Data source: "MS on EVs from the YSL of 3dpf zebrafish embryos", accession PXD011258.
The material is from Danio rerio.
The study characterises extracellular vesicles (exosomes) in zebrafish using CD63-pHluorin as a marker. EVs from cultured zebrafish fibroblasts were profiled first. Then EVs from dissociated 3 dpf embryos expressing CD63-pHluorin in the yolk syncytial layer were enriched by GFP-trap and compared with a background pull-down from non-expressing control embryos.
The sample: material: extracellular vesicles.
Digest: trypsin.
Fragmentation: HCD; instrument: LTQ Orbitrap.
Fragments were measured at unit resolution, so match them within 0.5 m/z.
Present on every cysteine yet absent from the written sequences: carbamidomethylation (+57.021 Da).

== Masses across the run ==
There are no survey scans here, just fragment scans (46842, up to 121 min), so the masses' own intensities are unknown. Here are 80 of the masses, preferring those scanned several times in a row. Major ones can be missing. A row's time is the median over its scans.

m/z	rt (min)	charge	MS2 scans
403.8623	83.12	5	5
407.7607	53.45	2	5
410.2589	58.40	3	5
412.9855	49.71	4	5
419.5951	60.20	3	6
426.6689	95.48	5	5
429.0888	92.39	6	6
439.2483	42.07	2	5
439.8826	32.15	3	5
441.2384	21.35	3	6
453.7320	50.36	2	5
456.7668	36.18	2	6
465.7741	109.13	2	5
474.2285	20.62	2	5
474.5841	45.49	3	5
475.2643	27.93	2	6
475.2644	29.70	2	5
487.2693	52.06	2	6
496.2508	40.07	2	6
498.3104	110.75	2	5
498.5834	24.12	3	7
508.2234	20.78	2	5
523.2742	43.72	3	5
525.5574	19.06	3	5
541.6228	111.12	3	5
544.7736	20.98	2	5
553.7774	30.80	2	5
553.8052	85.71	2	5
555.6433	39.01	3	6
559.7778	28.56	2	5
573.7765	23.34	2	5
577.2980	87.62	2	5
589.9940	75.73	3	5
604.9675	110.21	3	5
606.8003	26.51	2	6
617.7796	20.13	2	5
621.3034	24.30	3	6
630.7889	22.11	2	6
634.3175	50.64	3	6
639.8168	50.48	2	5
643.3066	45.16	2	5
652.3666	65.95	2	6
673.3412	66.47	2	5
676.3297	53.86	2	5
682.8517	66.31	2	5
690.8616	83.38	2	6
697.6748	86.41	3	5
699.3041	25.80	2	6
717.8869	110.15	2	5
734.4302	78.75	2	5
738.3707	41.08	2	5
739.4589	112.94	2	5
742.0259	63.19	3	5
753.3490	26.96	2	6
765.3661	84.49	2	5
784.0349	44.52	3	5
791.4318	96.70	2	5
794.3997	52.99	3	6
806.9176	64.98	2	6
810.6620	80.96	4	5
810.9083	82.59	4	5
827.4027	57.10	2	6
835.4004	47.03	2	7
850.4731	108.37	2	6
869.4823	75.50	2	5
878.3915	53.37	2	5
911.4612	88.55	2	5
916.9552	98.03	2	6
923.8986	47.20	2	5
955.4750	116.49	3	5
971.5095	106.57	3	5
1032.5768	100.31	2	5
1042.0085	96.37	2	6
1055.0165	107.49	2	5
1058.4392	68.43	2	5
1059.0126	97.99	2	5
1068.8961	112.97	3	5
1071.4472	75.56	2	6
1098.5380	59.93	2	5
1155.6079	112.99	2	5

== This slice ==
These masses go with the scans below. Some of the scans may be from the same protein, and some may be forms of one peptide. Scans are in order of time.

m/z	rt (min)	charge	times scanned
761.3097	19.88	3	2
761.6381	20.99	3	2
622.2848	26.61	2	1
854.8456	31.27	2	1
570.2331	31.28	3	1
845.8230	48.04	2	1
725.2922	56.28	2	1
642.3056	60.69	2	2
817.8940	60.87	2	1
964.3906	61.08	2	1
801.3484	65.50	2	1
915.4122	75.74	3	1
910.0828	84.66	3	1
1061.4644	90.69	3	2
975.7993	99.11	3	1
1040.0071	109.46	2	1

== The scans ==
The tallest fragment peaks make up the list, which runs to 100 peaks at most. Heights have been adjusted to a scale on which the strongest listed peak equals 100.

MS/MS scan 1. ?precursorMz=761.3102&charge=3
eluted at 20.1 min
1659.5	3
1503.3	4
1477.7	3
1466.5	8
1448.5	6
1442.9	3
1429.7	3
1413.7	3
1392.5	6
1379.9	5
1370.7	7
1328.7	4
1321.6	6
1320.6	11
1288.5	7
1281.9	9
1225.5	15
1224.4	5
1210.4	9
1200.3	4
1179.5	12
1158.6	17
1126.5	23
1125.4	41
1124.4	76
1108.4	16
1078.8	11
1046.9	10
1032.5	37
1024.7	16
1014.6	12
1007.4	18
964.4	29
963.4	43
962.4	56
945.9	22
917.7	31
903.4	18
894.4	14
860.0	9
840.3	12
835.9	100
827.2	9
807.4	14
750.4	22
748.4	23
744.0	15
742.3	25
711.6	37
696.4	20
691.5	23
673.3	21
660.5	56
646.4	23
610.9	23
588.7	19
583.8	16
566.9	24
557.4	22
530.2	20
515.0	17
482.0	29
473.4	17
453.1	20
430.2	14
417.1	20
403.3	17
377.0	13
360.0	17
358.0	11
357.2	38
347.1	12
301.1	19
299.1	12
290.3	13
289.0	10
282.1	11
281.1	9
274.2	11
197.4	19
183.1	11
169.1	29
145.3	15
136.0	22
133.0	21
Peak annotations:
y3 +GGR	289.0
y3++	145.3
y4 +N	403.3
y7 +GCQ	748.4
y9 +ES	964.4
y10 +C	1124.4
y12 +PV	1320.6
y13 +Q	1448.5
b9	962.4
b9++	482.0
b10++ +P	530.2
b11 +V	1158.6
y6-H2O	673.3
b13-H2O	1429.7
Imm-Y	136.0
b9 M+1	963.4
y10 M+1	1125.4
y12 M+1	1321.6
Putative peptide: GYTGTHCGQPVCESGCQNGGR
Assignment confidence: 0.90
Lower-ranked matches: none close
Protein: Fibrillin-2b isoform X2 (fbn2b, A0AC58IF03)

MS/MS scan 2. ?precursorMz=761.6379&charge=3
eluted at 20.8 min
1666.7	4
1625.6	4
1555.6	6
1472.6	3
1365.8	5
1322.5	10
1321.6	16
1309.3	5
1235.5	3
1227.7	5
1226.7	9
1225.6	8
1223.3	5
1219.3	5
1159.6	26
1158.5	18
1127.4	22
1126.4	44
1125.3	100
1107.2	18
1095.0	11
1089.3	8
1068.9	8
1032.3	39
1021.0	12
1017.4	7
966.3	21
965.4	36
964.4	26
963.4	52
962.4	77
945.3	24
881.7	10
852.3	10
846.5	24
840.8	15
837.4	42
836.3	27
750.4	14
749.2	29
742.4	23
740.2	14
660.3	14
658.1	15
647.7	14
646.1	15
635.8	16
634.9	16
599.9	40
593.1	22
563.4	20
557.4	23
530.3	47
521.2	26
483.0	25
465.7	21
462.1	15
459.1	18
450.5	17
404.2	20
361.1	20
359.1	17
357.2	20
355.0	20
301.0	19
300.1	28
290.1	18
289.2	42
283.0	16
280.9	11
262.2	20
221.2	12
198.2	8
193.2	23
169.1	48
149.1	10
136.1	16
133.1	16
Relative to scan 1, the neutral mass is about 0.98 Da heavier. The peaks in common include that scan's b9, b10++, b11 and y3.
Peak annotations:
y3 +GGR	289.2
y4 +N(+0.98)	404.2
y7 +GCQ	749.2
y8 +S	836.3
y9 +E	965.4
y10 +C	1125.3
y10++	563.4
y12 +PV	1321.6
y15 +CGQ	1666.7
y19++	1032.3
b2 +GY	221.2
b9	962.4
b10++ +P	530.3
b11 +V	1158.5
b4-H2O	361.1
b9-NH3	945.3
b10-H2O++	521.2
b19-H2O++	1017.4
a2	193.2
Imm-Y	136.1
y7 M+1	750.4
b9 M+1	963.4
y9 M+1	966.3
y10 M+1	1126.4
y12 M+1	1322.5
Putative peptide: GYTGTHCGQPVCESGCQN(+0.98)GGR
Assignment confidence: 0.95
Lower-ranked matches: none close
Protein: Fibrillin-2b isoform X2 (fbn2b, A0AC58IF03)

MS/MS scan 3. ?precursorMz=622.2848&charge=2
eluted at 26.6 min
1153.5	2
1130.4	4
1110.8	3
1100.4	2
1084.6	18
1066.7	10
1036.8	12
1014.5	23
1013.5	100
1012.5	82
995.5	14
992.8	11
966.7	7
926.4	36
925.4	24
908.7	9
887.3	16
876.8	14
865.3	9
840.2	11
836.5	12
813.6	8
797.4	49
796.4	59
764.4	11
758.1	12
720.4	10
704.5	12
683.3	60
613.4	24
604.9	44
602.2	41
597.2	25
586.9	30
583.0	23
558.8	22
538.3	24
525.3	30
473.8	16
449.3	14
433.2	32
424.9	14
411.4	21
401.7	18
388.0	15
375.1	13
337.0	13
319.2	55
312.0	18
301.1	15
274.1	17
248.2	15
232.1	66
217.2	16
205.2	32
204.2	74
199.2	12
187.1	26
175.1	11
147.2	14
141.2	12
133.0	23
Peak annotations:
y1 +K	147.2
y2 +T	248.2
y6	683.3
y7 +L	796.4
y8 +E	925.4
y9 +S	1012.5
b2 +CA	232.1
b3 +S	319.2
y9-NH3	995.5
b3-H2O	301.1
a1	133.0
a2	204.2
parent-H2O++	613.4
Putative peptide: CASELSGQYTK
Assignment confidence: 0.99
Lower-ranked matches: none close
Protein: Fibrillin-2b isoform X2 (fbn2b, A0AC58IF03)

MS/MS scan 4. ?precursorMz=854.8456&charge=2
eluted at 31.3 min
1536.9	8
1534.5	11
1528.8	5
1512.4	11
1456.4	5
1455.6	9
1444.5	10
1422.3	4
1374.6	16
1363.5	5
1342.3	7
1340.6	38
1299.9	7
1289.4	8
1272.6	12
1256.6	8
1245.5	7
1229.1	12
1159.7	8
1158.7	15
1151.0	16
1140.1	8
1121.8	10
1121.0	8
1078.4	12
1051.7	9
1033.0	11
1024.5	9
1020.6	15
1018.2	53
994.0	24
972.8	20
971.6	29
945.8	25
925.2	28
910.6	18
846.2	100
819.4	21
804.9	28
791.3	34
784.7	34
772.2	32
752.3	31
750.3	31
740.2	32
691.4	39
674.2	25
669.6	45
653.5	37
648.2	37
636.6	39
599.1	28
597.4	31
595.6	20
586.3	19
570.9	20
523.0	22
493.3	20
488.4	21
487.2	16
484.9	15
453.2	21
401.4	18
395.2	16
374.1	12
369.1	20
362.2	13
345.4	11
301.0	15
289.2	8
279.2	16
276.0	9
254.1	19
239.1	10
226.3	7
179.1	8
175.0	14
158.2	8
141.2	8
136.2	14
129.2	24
Peak annotations:
y1 +R	175.0
y5	691.4
y11	1340.6
y12 +D	1455.6
b2 +RP	254.1
b3 +D	369.1
b7	772.2
b9 +MD	1018.2
b11 +LN	1245.5
b12 +E	1374.6
b13 +C	1534.5
a1	129.2
a2	226.3
parent-H2O++	846.2
y12 M+1	1456.4
Putative peptide: RPDGEGCMDLNECR
Assignment confidence: 0.99
Lower-ranked matches: none close
Protein: Fibrillin-2b isoform X2 (fbn2b, A0AC58IF03)

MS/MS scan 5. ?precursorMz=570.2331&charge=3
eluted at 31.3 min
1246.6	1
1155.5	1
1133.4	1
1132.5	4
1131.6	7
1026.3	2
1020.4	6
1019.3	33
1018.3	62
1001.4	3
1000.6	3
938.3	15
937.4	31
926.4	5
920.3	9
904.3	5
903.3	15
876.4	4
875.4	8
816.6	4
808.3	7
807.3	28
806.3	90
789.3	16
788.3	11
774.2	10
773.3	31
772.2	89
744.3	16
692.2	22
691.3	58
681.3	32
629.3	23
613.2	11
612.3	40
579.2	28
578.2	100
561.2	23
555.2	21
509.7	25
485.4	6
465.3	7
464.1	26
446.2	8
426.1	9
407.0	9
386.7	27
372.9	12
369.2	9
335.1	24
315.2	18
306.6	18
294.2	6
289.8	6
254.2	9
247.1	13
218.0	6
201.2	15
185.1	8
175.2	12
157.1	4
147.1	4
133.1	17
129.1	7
The same neutral mass as scan 4, in a different charge state and at about the same time. Recurring here: that scan's b2, b3, b7, b9, y1 and y5.
Peak annotations:
y1 +R	175.2
y2 +C	335.1
y3 +E	464.1
y4 +N	578.2
y4++	289.8
y5 +L	691.3
y6 +D	806.3
y7 +M	937.4
b2 +RP	254.2
b3 +D	369.2
b3++	185.1
b4 +G	426.1
b5 +E	555.2
b6 +G	612.3
b6++	306.6
b7 +C	772.2
b7++	386.7
b8 +M	903.3
b9 +D	1018.3
b9++	509.7
b10 +L	1131.6
y1-H2O	157.1
y3-H2O	446.2
y4-NH3	561.2
y6-H2O	788.3
y6-NH3	789.3
y7-NH3	920.3
b9-NH3	1001.4
a1	129.1
y4 M+1	579.2
b6 M+1	613.2
y5 M+1	692.2
b7 M+1	773.3
y6 M+1	807.3
b8 M+1	904.3
y7 M+1	938.3
b9 M+1	1019.3
b10 M+1	1132.5
Putative peptide: RPDGEGCMDLNECR
Assignment confidence: 0.99
Lower-ranked matches: none close
Protein: Fibrillin-2b isoform X2 (fbn2b, A0AC58IF03)

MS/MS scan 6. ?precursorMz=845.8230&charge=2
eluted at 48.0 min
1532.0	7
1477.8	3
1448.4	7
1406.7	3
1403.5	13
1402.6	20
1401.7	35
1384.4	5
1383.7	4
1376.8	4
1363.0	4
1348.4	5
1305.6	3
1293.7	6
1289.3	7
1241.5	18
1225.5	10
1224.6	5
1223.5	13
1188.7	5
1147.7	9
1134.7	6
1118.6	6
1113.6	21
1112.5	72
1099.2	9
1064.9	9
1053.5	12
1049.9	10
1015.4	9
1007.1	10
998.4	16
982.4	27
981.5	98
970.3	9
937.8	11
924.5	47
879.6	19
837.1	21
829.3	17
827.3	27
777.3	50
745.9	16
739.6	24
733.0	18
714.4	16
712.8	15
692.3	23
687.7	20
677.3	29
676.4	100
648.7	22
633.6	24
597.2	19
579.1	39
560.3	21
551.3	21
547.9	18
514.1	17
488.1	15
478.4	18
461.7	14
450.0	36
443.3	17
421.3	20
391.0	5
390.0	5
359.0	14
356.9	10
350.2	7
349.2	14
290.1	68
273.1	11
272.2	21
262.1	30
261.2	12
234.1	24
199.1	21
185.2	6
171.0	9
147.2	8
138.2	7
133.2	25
Peak annotations:
y1 +K	147.2
y2 +S	234.1
y3 +D	349.2
y4 +E	478.4
y6 +PT	676.4
y7 +T	777.3
y8 +F	924.5
y9 +G	981.5
y10 +M	1112.5
y11 +E	1241.5
y12 +C	1401.7
b2 +CE	290.1
b3 +C	450.0
b8	1015.4
y11-H2O	1223.5
y12-H2O	1383.7
y12-NH3	1384.4
b2-H2O	272.2
b5-H2O	692.3
a1	133.2
a2	262.1
a4	551.3
b4 or y5	579.1
parent-H2O++	837.1
y6 M+1	677.3
y9 M+1	982.4
y10 M+1	1113.6
y12 M+1	1402.6
Putative peptide: CECEMGFTPTEDSK
Assignment confidence: 0.99
Lower-ranked matches: none close
Protein: Fibrillin-2b isoform X2 (fbn2b, A0AC58IF03)

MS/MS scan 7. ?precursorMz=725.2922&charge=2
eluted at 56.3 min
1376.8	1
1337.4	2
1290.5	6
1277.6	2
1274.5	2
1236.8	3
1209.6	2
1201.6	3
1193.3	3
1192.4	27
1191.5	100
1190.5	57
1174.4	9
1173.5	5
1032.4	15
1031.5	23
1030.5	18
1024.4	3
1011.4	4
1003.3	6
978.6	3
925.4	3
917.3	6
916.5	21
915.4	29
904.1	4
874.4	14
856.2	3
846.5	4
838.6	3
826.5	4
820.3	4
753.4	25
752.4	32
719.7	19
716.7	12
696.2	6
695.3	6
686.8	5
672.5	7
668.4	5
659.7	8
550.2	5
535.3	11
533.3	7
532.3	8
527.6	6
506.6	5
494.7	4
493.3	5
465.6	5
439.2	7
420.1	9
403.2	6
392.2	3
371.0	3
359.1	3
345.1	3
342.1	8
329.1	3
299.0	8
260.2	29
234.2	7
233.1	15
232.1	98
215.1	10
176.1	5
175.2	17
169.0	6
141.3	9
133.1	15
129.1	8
Peak annotations:
y1 +R	175.2
y4 +ELD	532.3
y5 +Y	695.3
y6 +G	752.4
y7 +Y	915.4
y8 +D	1030.5
y9 +C	1190.5
b2 +CV	260.2
b3 +C	420.1
b4 +D	535.3
y9-NH3	1173.5
a1	133.1
a2	232.1
a3	392.2
y7 M+1	916.5
Putative peptide: CVCDYGYELDR
Assignment confidence: 0.99
Lower-ranked matches: none close
Protein: Fibrillin-2b isoform X2 (fbn2b, A0AC58IF03)

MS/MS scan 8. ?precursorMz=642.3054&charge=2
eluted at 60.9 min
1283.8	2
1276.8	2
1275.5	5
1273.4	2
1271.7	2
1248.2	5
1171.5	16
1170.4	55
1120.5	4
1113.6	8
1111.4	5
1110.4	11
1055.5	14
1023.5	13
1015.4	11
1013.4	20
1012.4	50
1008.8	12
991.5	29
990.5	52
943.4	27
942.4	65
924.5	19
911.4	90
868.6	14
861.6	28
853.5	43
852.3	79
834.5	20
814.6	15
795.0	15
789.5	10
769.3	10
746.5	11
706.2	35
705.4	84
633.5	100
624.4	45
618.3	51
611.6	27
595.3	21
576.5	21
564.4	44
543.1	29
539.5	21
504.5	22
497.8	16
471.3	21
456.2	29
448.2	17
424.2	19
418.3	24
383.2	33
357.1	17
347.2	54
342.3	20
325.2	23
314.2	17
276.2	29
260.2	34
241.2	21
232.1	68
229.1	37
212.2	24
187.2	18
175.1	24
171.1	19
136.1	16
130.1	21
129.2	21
Peak annotations:
y1 +R	175.1
y2 +G	232.1
y3 +N(+0.98)	347.2
y4 +A	418.3
y6 +SL	618.3
y7 +S	705.4
y8 +F	852.3
y9 +C	1012.4
y10 +T	1113.6
y11 +G	1170.4
b2 +IG	171.1
parent-H2O++	633.5
y7 M+1	706.2
y8 M+1	853.5
y9 M+1	1013.4
y11 M+1	1171.5
Putative peptide: IGTCFSSLAN(+0.98)GR
Assignment confidence: 0.99
Lower-ranked matches: none close
Protein: Fibrillin-2b isoform X2 (fbn2b, A0AC58IF03)

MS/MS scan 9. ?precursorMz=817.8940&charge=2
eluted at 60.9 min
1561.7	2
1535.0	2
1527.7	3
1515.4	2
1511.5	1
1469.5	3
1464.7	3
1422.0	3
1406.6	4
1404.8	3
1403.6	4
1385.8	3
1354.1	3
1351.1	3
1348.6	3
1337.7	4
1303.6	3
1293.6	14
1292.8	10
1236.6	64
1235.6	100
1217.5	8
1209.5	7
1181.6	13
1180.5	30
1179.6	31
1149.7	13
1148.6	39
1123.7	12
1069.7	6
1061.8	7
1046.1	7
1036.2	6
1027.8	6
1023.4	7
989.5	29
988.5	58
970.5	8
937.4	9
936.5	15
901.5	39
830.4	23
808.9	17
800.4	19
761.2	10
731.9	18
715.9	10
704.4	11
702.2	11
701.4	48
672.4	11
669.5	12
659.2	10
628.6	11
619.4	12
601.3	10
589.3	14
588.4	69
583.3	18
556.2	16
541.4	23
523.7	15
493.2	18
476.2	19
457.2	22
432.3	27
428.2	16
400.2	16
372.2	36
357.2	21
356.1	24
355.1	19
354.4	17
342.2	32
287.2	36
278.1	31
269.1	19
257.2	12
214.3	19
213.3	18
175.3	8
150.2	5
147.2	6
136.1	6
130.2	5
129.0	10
Peak annotations:
y1 +R	175.3
y4 +GVT	432.3
y6 +GV	588.4
y7 +I	701.4
y8 +E	830.4
y9 +A	901.5
y10 +S	988.5
y11 +C	1148.6
y12 +S	1235.6
y13 +I	1348.6
y15++ +GG	731.9
b4	287.2
b5 +I	400.2
y10-H2O	970.5
y12-H2O	1217.5
b4-H2O	269.1
a5	372.2
parent-H2O++	808.9
y6 M+1	589.3
y10 M+1	989.5
y11 M+1	1149.7
y12 M+1	1236.6
Putative peptide: GDGGISCSAEIGVGVTR
Assignment confidence: 0.99
Lower-ranked matches: none close
Protein: Fibrillin-2b isoform X2 (fbn2b, A0AC58IF03)

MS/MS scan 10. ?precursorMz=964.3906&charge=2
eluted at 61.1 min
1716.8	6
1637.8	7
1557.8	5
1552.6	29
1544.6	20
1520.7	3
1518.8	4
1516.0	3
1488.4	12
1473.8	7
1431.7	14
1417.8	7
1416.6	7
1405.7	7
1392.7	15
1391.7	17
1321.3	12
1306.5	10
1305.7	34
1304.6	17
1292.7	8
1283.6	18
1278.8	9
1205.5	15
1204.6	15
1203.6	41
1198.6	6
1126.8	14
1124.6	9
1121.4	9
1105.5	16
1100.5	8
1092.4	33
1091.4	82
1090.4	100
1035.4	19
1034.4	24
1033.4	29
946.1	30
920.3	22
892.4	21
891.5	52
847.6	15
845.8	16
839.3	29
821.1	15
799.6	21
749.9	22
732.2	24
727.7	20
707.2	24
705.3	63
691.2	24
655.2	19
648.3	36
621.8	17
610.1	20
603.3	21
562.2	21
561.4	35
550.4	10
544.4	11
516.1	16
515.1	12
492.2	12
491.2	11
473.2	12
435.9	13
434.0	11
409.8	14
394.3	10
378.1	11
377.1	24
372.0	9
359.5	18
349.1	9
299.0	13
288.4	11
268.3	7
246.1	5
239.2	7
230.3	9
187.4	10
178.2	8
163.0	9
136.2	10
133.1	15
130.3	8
Peak annotations:
y4	561.4
y5 +S	648.3
y6 +G	705.3
y7 +W	891.5
y9 +AA	1033.4
y10 +G	1090.4
y11 +L	1203.6
y12 +T	1304.6
y13 +S	1391.7
b3 +SEC	377.1
b6-H2O	707.2
a3	349.1
y7 M+1	892.4
y9 M+1	1034.4
y10 M+1	1091.4
y11 M+1	1204.6
y13 M+1	1392.7
Putative peptide: SECCSTLGAAWGSPCER
Assignment confidence: 0.99
Lower-ranked matches: none close
Protein: Fibrillin-2b isoform X2 (fbn2b, A0AC58IF03)

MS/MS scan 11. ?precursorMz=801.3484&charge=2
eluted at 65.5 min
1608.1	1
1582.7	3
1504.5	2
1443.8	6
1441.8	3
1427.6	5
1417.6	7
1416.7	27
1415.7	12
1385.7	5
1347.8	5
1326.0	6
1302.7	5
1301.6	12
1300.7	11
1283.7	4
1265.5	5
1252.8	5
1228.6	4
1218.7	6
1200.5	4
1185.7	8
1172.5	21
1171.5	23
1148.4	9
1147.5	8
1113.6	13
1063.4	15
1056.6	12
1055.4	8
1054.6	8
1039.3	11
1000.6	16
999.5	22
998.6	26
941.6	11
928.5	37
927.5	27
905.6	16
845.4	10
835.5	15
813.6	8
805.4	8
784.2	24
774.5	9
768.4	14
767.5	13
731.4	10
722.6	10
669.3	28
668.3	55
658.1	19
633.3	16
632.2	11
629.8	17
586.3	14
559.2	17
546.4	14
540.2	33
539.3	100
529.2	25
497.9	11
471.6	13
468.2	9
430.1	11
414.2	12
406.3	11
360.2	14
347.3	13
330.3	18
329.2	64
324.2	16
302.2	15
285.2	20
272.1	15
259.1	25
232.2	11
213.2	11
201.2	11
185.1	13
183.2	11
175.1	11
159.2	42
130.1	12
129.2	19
Peak annotations:
y1 +R	175.1
y2 +G	232.2
y3 +P	329.2
y5 +PL	539.3
y6 +E	668.3
y7 +V	767.5
y8 +C	927.5
y9 +E	1056.6
y10 +D	1171.5
y10++	586.3
y11 +E	1300.7
y12 +D	1415.7
b2 +WD	302.2
b8	1063.4
b12	1427.6
y11-NH3	1283.7
y5 M+1	540.2
y6 M+1	669.3
y10 M+1	1172.5
Putative peptide: WDEDECVEPLPGR
Assignment confidence: 0.99
Lower-ranked matches: none close
Protein: Fibrillin-2b isoform X2 (fbn2b, A0AC58IF03)

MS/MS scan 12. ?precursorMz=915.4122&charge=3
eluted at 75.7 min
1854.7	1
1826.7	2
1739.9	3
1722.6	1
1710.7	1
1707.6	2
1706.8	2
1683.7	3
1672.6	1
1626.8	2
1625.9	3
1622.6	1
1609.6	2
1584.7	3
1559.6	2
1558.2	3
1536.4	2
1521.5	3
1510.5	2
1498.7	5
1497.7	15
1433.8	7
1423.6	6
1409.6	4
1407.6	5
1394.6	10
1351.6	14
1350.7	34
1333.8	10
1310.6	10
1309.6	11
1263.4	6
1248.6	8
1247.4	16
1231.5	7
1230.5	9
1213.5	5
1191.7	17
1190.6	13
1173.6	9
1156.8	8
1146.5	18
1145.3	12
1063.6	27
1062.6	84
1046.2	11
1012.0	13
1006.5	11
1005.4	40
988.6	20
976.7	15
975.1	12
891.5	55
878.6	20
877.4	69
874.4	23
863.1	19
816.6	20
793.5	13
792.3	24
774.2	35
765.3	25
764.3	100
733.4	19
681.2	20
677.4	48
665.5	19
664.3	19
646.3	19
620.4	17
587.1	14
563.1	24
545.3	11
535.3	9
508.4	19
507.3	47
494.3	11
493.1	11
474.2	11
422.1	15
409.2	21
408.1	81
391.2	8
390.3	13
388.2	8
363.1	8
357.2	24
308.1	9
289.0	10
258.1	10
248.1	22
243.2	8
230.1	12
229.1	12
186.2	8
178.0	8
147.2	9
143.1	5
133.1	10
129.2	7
Peak annotations:
y1 +K	147.2
y2 +T	248.1
y3 +C	408.1
y4 +V	507.3
y5 +I	620.4
y6 +G	677.4
y7 +S	764.3
y8 +L	877.4
y10 +GQ	1062.6
y11 +Q	1190.6
y12 +C	1350.7
y13 +M(+15.99)	1497.7
y14 +Q	1625.9
b5	563.1
b6 +T	664.3
b7 +Q	792.3
b8 +V	891.5
b11 +NNQ	1247.4
b12 +M(+15.99)	1394.6
y2-H2O	230.1
y3-H2O	390.3
y11-NH3	1173.6
b5-H2O	545.3
b6-H2O	646.3
b7-H2O	774.2
b8-NH3	874.4
b11-NH3	1230.5
y9-NH3 or b9-NH3	988.6
y9 or b9	1005.4
y3 M+1	409.2
y4 M+1	508.4
y7 M+1	765.3
b7 M+1	793.5
y8 M+1	878.6
y10 M+1	1063.6
b11-NH3 M+1	1231.5
y12 M+1	1351.6
y13 M+1	1498.7
y14 M+1	1626.8
Putative peptide: TGPCFTQVNNQM(+15.99)CQGQLSGIVCTK
Assignment confidence: 0.99
Lower-ranked matches: none close
Protein: Fibrillin-2b isoform X2 (fbn2b, A0AC58IF03)

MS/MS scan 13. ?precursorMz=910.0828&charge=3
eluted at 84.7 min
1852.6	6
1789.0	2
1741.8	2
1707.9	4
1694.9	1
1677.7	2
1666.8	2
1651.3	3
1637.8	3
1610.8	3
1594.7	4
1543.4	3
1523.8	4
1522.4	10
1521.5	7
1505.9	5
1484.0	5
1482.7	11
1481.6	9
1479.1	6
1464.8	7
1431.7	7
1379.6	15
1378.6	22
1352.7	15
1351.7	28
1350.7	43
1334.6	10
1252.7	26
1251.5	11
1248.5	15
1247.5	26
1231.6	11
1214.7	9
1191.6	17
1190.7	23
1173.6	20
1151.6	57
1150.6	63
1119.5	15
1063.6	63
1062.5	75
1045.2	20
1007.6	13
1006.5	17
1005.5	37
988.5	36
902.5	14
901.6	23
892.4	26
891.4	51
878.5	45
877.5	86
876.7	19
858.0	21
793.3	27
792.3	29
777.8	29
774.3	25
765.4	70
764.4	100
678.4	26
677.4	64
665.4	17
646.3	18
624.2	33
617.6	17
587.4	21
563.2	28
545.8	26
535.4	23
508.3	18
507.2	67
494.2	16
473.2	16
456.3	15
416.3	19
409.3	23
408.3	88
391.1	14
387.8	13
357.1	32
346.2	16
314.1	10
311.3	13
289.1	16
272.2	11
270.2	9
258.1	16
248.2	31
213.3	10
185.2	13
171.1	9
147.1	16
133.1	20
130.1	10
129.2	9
Against scan 12, this peptide measures about 15.99 Da lighter. The peaks in common include that scan's y3, y4, y6, y7, y8, y10, y11 and y12. Shifted by that mass: scan 12's b12 to 1378.6, y13 to 1481.6.
Peak annotations:
y1 +K	147.1
y2 +T	248.2
y3 +C	408.3
y4 +V	507.2
y6 +GI	677.4
y7 +S	764.4
y8 +L	877.5
y9 +Q	1005.5
y10 +G	1062.5
y11 +Q	1190.7
y12 +C	1350.7
y13 +M	1481.6
b4	416.3
b5 +F	563.2
b7 +TQ	792.3
b8 +V	891.4
b10 +NN	1119.5
b11 +Q	1247.5
b12 +M	1378.6
y1-NH3	130.1
y3-NH3	391.1
y9-NH3	988.5
y11-NH3	1173.6
y13-NH3	1464.8
b6-H2O	646.3
b7-H2O	774.3
b13-NH3	1521.5
y3 M+1	409.3
y4 M+1	508.3
y6 M+1	678.4
y8 M+1	878.5
b8 M+1	892.4
y9 M+1	1006.5
y10 M+1	1063.6
y11 M+1	1191.6
b11 M+1	1248.5
y12 M+1	1351.7
b12 M+1	1379.6
Putative peptide: TGPCFTQVNNQMCQGQLSGIVCTK
Assignment confidence: 0.99
Lower-ranked matches: none close
Protein: Fibrillin-2b isoform X2 (fbn2b, A0AC58IF03)

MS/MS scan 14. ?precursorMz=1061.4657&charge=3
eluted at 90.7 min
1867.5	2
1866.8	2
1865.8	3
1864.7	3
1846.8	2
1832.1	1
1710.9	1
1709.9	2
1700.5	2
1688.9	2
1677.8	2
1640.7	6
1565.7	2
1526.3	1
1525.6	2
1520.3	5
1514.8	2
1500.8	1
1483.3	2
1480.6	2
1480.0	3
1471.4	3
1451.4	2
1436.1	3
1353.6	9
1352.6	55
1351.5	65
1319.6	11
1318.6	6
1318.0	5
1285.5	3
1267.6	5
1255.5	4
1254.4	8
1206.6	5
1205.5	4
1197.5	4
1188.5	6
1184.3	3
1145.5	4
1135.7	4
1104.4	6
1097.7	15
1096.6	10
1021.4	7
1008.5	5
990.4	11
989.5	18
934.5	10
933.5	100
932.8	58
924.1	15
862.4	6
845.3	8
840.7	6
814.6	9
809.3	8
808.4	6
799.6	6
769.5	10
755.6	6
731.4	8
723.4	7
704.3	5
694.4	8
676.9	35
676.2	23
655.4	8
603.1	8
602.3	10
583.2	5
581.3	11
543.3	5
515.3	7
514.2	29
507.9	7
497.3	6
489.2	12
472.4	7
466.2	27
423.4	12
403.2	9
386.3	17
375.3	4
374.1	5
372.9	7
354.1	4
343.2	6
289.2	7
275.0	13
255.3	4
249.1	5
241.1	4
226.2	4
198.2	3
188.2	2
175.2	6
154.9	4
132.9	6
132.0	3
Peak annotations:
y1 +R	175.2
y4 +GSF	466.2
y5 +D	581.3
y6 +L	694.4
y7 +N	808.4
y9 +CQ	1096.6
y10 +T	1197.5
y11 +G	1254.4
y12 +P	1351.5
y17	1864.7
y17++	932.8
y18++ +L	989.5
b2 +NC	275.0
b3 +V	374.1
b4 +D	489.2
b5 +I	602.3
b7 +NE	845.3
b7++	423.4
b9 +CV	1104.4
b10 +T	1205.5
b11 +L	1318.6
y17-H2O++	924.1
y12++ or y6-H2O	676.2
y11 M+1	1255.5
y12 M+1	1352.6
y17 M+1	1865.8
Putative peptide: NCVDINECVTLPGACQPGTCQNLDGSFR
Assignment confidence: 0.99
Lower-ranked matches: none close
Protein: Fibrillin-2b isoform X2 (fbn2b, A0AC58IF03)

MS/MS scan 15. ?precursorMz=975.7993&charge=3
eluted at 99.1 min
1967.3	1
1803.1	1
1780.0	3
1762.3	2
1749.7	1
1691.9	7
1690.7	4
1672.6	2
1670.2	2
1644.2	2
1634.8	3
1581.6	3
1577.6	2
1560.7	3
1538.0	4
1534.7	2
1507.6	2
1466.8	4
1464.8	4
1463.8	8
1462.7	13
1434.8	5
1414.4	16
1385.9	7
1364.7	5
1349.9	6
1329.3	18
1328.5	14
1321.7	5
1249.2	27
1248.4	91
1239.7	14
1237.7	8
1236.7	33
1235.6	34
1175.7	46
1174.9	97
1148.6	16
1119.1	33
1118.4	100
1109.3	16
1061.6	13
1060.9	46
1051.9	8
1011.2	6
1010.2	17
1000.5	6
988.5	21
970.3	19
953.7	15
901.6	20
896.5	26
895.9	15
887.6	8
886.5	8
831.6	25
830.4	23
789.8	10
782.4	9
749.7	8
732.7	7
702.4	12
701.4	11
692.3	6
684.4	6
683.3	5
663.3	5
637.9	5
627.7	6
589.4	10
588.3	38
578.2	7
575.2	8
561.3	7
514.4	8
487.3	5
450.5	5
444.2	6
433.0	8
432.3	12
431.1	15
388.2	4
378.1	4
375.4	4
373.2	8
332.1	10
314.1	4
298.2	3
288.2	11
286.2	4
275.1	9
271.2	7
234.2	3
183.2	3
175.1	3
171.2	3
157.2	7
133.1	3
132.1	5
Against scan 9, the neutral mass is about 1290.60 Da heavier. Shared peaks include scan 9's y4, y6, y7, y8, y9, y10, y11 and y12. Moved by the same mass: that scan's b5 to 1690.7 (b16 here).
Peak annotations:
y1 +R	175.1
y4 +GVT	432.3
y6 +GV	588.3
y7 +I	701.4
y8 +E	830.4
y9 +A	901.6
y10 +S	988.5
y11 +C	1148.6
y12 +S	1235.6
y15 +GGI	1462.7
y17 +GD	1634.8
y18++ +R	895.9
y19++ +D	953.7
y20++ +L	1010.2
y21++ +T	1060.9
y22++ +D	1118.4
y23++ +L	1174.9
y24++ +F	1248.4
y25++ +C	1328.5
b3 +VGN	271.2
b4 +C	431.1
b5 +F	578.2
b16	1690.7
y7-H2O	683.3
y7-NH3	684.4
b5-NH3	561.3
a6	663.3
b15++ or y16++	789.8
y6 M+1	589.4
y12 M+1	1236.7
Putative peptide: VGNCFLDTLDRGDGGISCSAEIGVGVTR
Assignment confidence: 0.99
Lower-ranked matches: none close
Protein: Fibrillin-2b isoform X2 (fbn2b, A0AC58IF03)

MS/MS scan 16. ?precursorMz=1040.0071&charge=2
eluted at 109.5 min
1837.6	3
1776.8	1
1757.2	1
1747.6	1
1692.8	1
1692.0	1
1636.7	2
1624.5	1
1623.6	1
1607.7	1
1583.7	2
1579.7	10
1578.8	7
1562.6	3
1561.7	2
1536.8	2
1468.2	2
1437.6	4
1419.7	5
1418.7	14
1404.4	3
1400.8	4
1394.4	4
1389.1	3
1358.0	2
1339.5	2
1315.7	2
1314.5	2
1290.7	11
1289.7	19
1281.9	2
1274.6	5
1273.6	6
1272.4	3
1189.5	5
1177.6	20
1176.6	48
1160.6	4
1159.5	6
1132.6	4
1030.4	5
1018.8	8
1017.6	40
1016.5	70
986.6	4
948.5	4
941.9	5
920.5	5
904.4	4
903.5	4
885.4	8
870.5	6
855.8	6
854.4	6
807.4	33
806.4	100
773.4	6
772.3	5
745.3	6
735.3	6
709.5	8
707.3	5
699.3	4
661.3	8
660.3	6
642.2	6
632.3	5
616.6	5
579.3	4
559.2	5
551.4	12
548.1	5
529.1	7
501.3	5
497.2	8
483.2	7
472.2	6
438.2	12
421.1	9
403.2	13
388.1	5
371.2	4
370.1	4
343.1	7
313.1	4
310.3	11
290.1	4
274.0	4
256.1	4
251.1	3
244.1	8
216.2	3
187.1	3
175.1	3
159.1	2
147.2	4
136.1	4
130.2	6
Peak annotations:
y1 +K	147.2
y2 +Y	310.3
y3 +Q	438.2
y4 +I	551.4
y6 +GT	709.5
y7 +P	806.4
y9 +PL	1016.5
y10 +C	1176.6
y11 +L	1289.7
y12 +E	1418.7
y13 +C	1578.8
b2 +GW	244.1
b4 +GS	388.1
b5 +L	501.3
b6 +C	661.3
b8 +EL	903.5
b11 +CPL	1273.6
y3-NH3	421.1
y10-NH3	1159.5
b4-H2O	370.1
b5-H2O	483.2
b7-H2O	772.3
b8-H2O	885.4
a2	216.2
Imm-Y	136.1
Imm-W	159.1
y7 M+1	807.4
y9 M+1	1017.6
y10 M+1	1177.6
b11 M+1	1274.6
y11 M+1	1290.7
y12 M+1	1419.7
Putative peptide: GWGSLCELCPLPGTIQYK
Assignment confidence: 0.99
Lower-ranked matches: none close
Protein: Fibrillin-2b isoform X2 (fbn2b, A0AC58IF03)

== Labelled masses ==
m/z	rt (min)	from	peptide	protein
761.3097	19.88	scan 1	GYTGTHCGQPVCESGCQNGGR	fbn2b
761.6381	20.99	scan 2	GYTGTHCGQPVCESGCQN(+0.98)GGR	fbn2b
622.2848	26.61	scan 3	CASELSGQYTK	fbn2b
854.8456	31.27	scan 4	RPDGEGCMDLNECR	fbn2b
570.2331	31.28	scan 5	RPDGEGCMDLNECR	fbn2b
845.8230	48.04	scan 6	CECEMGFTPTEDSK	fbn2b
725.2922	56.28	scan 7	CVCDYGYELDR	fbn2b
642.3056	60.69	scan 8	IGTCFSSLAN(+0.98)GR	fbn2b
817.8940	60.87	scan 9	GDGGISCSAEIGVGVTR	fbn2b
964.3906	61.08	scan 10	SECCSTLGAAWGSPCER	fbn2b
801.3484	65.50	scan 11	WDEDECVEPLPGR	fbn2b
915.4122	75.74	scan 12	TGPCFTQVNNQM(+15.99)CQGQLSGIVCTK	fbn2b
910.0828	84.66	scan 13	TGPCFTQVNNQMCQGQLSGIVCTK	fbn2b
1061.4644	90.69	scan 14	NCVDINECVTLPGACQPGTCQNLDGSFR	fbn2b
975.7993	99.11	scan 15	VGNCFLDTLDRGDGGISCSAEIGVGVTR	fbn2b
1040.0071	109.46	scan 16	GWGSLCELCPLPGTIQYK	fbn2b

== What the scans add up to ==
- Scans 1, 2, 3, 4, 5, 6, 7, 8, 9, 10, 11, 12, 13, 14, 15 and 16: 13 peptides of Fibrillin-2b isoform X2 (fbn2b, A0AC58IF03). These scans cover residues 138-158, 182-205, 332-354, 878-894, 967-979, 1434-1447, 1475-1485, 1536-1563, 1973-2000, 2290-2303 and 2377-2394 of its 2868 residues.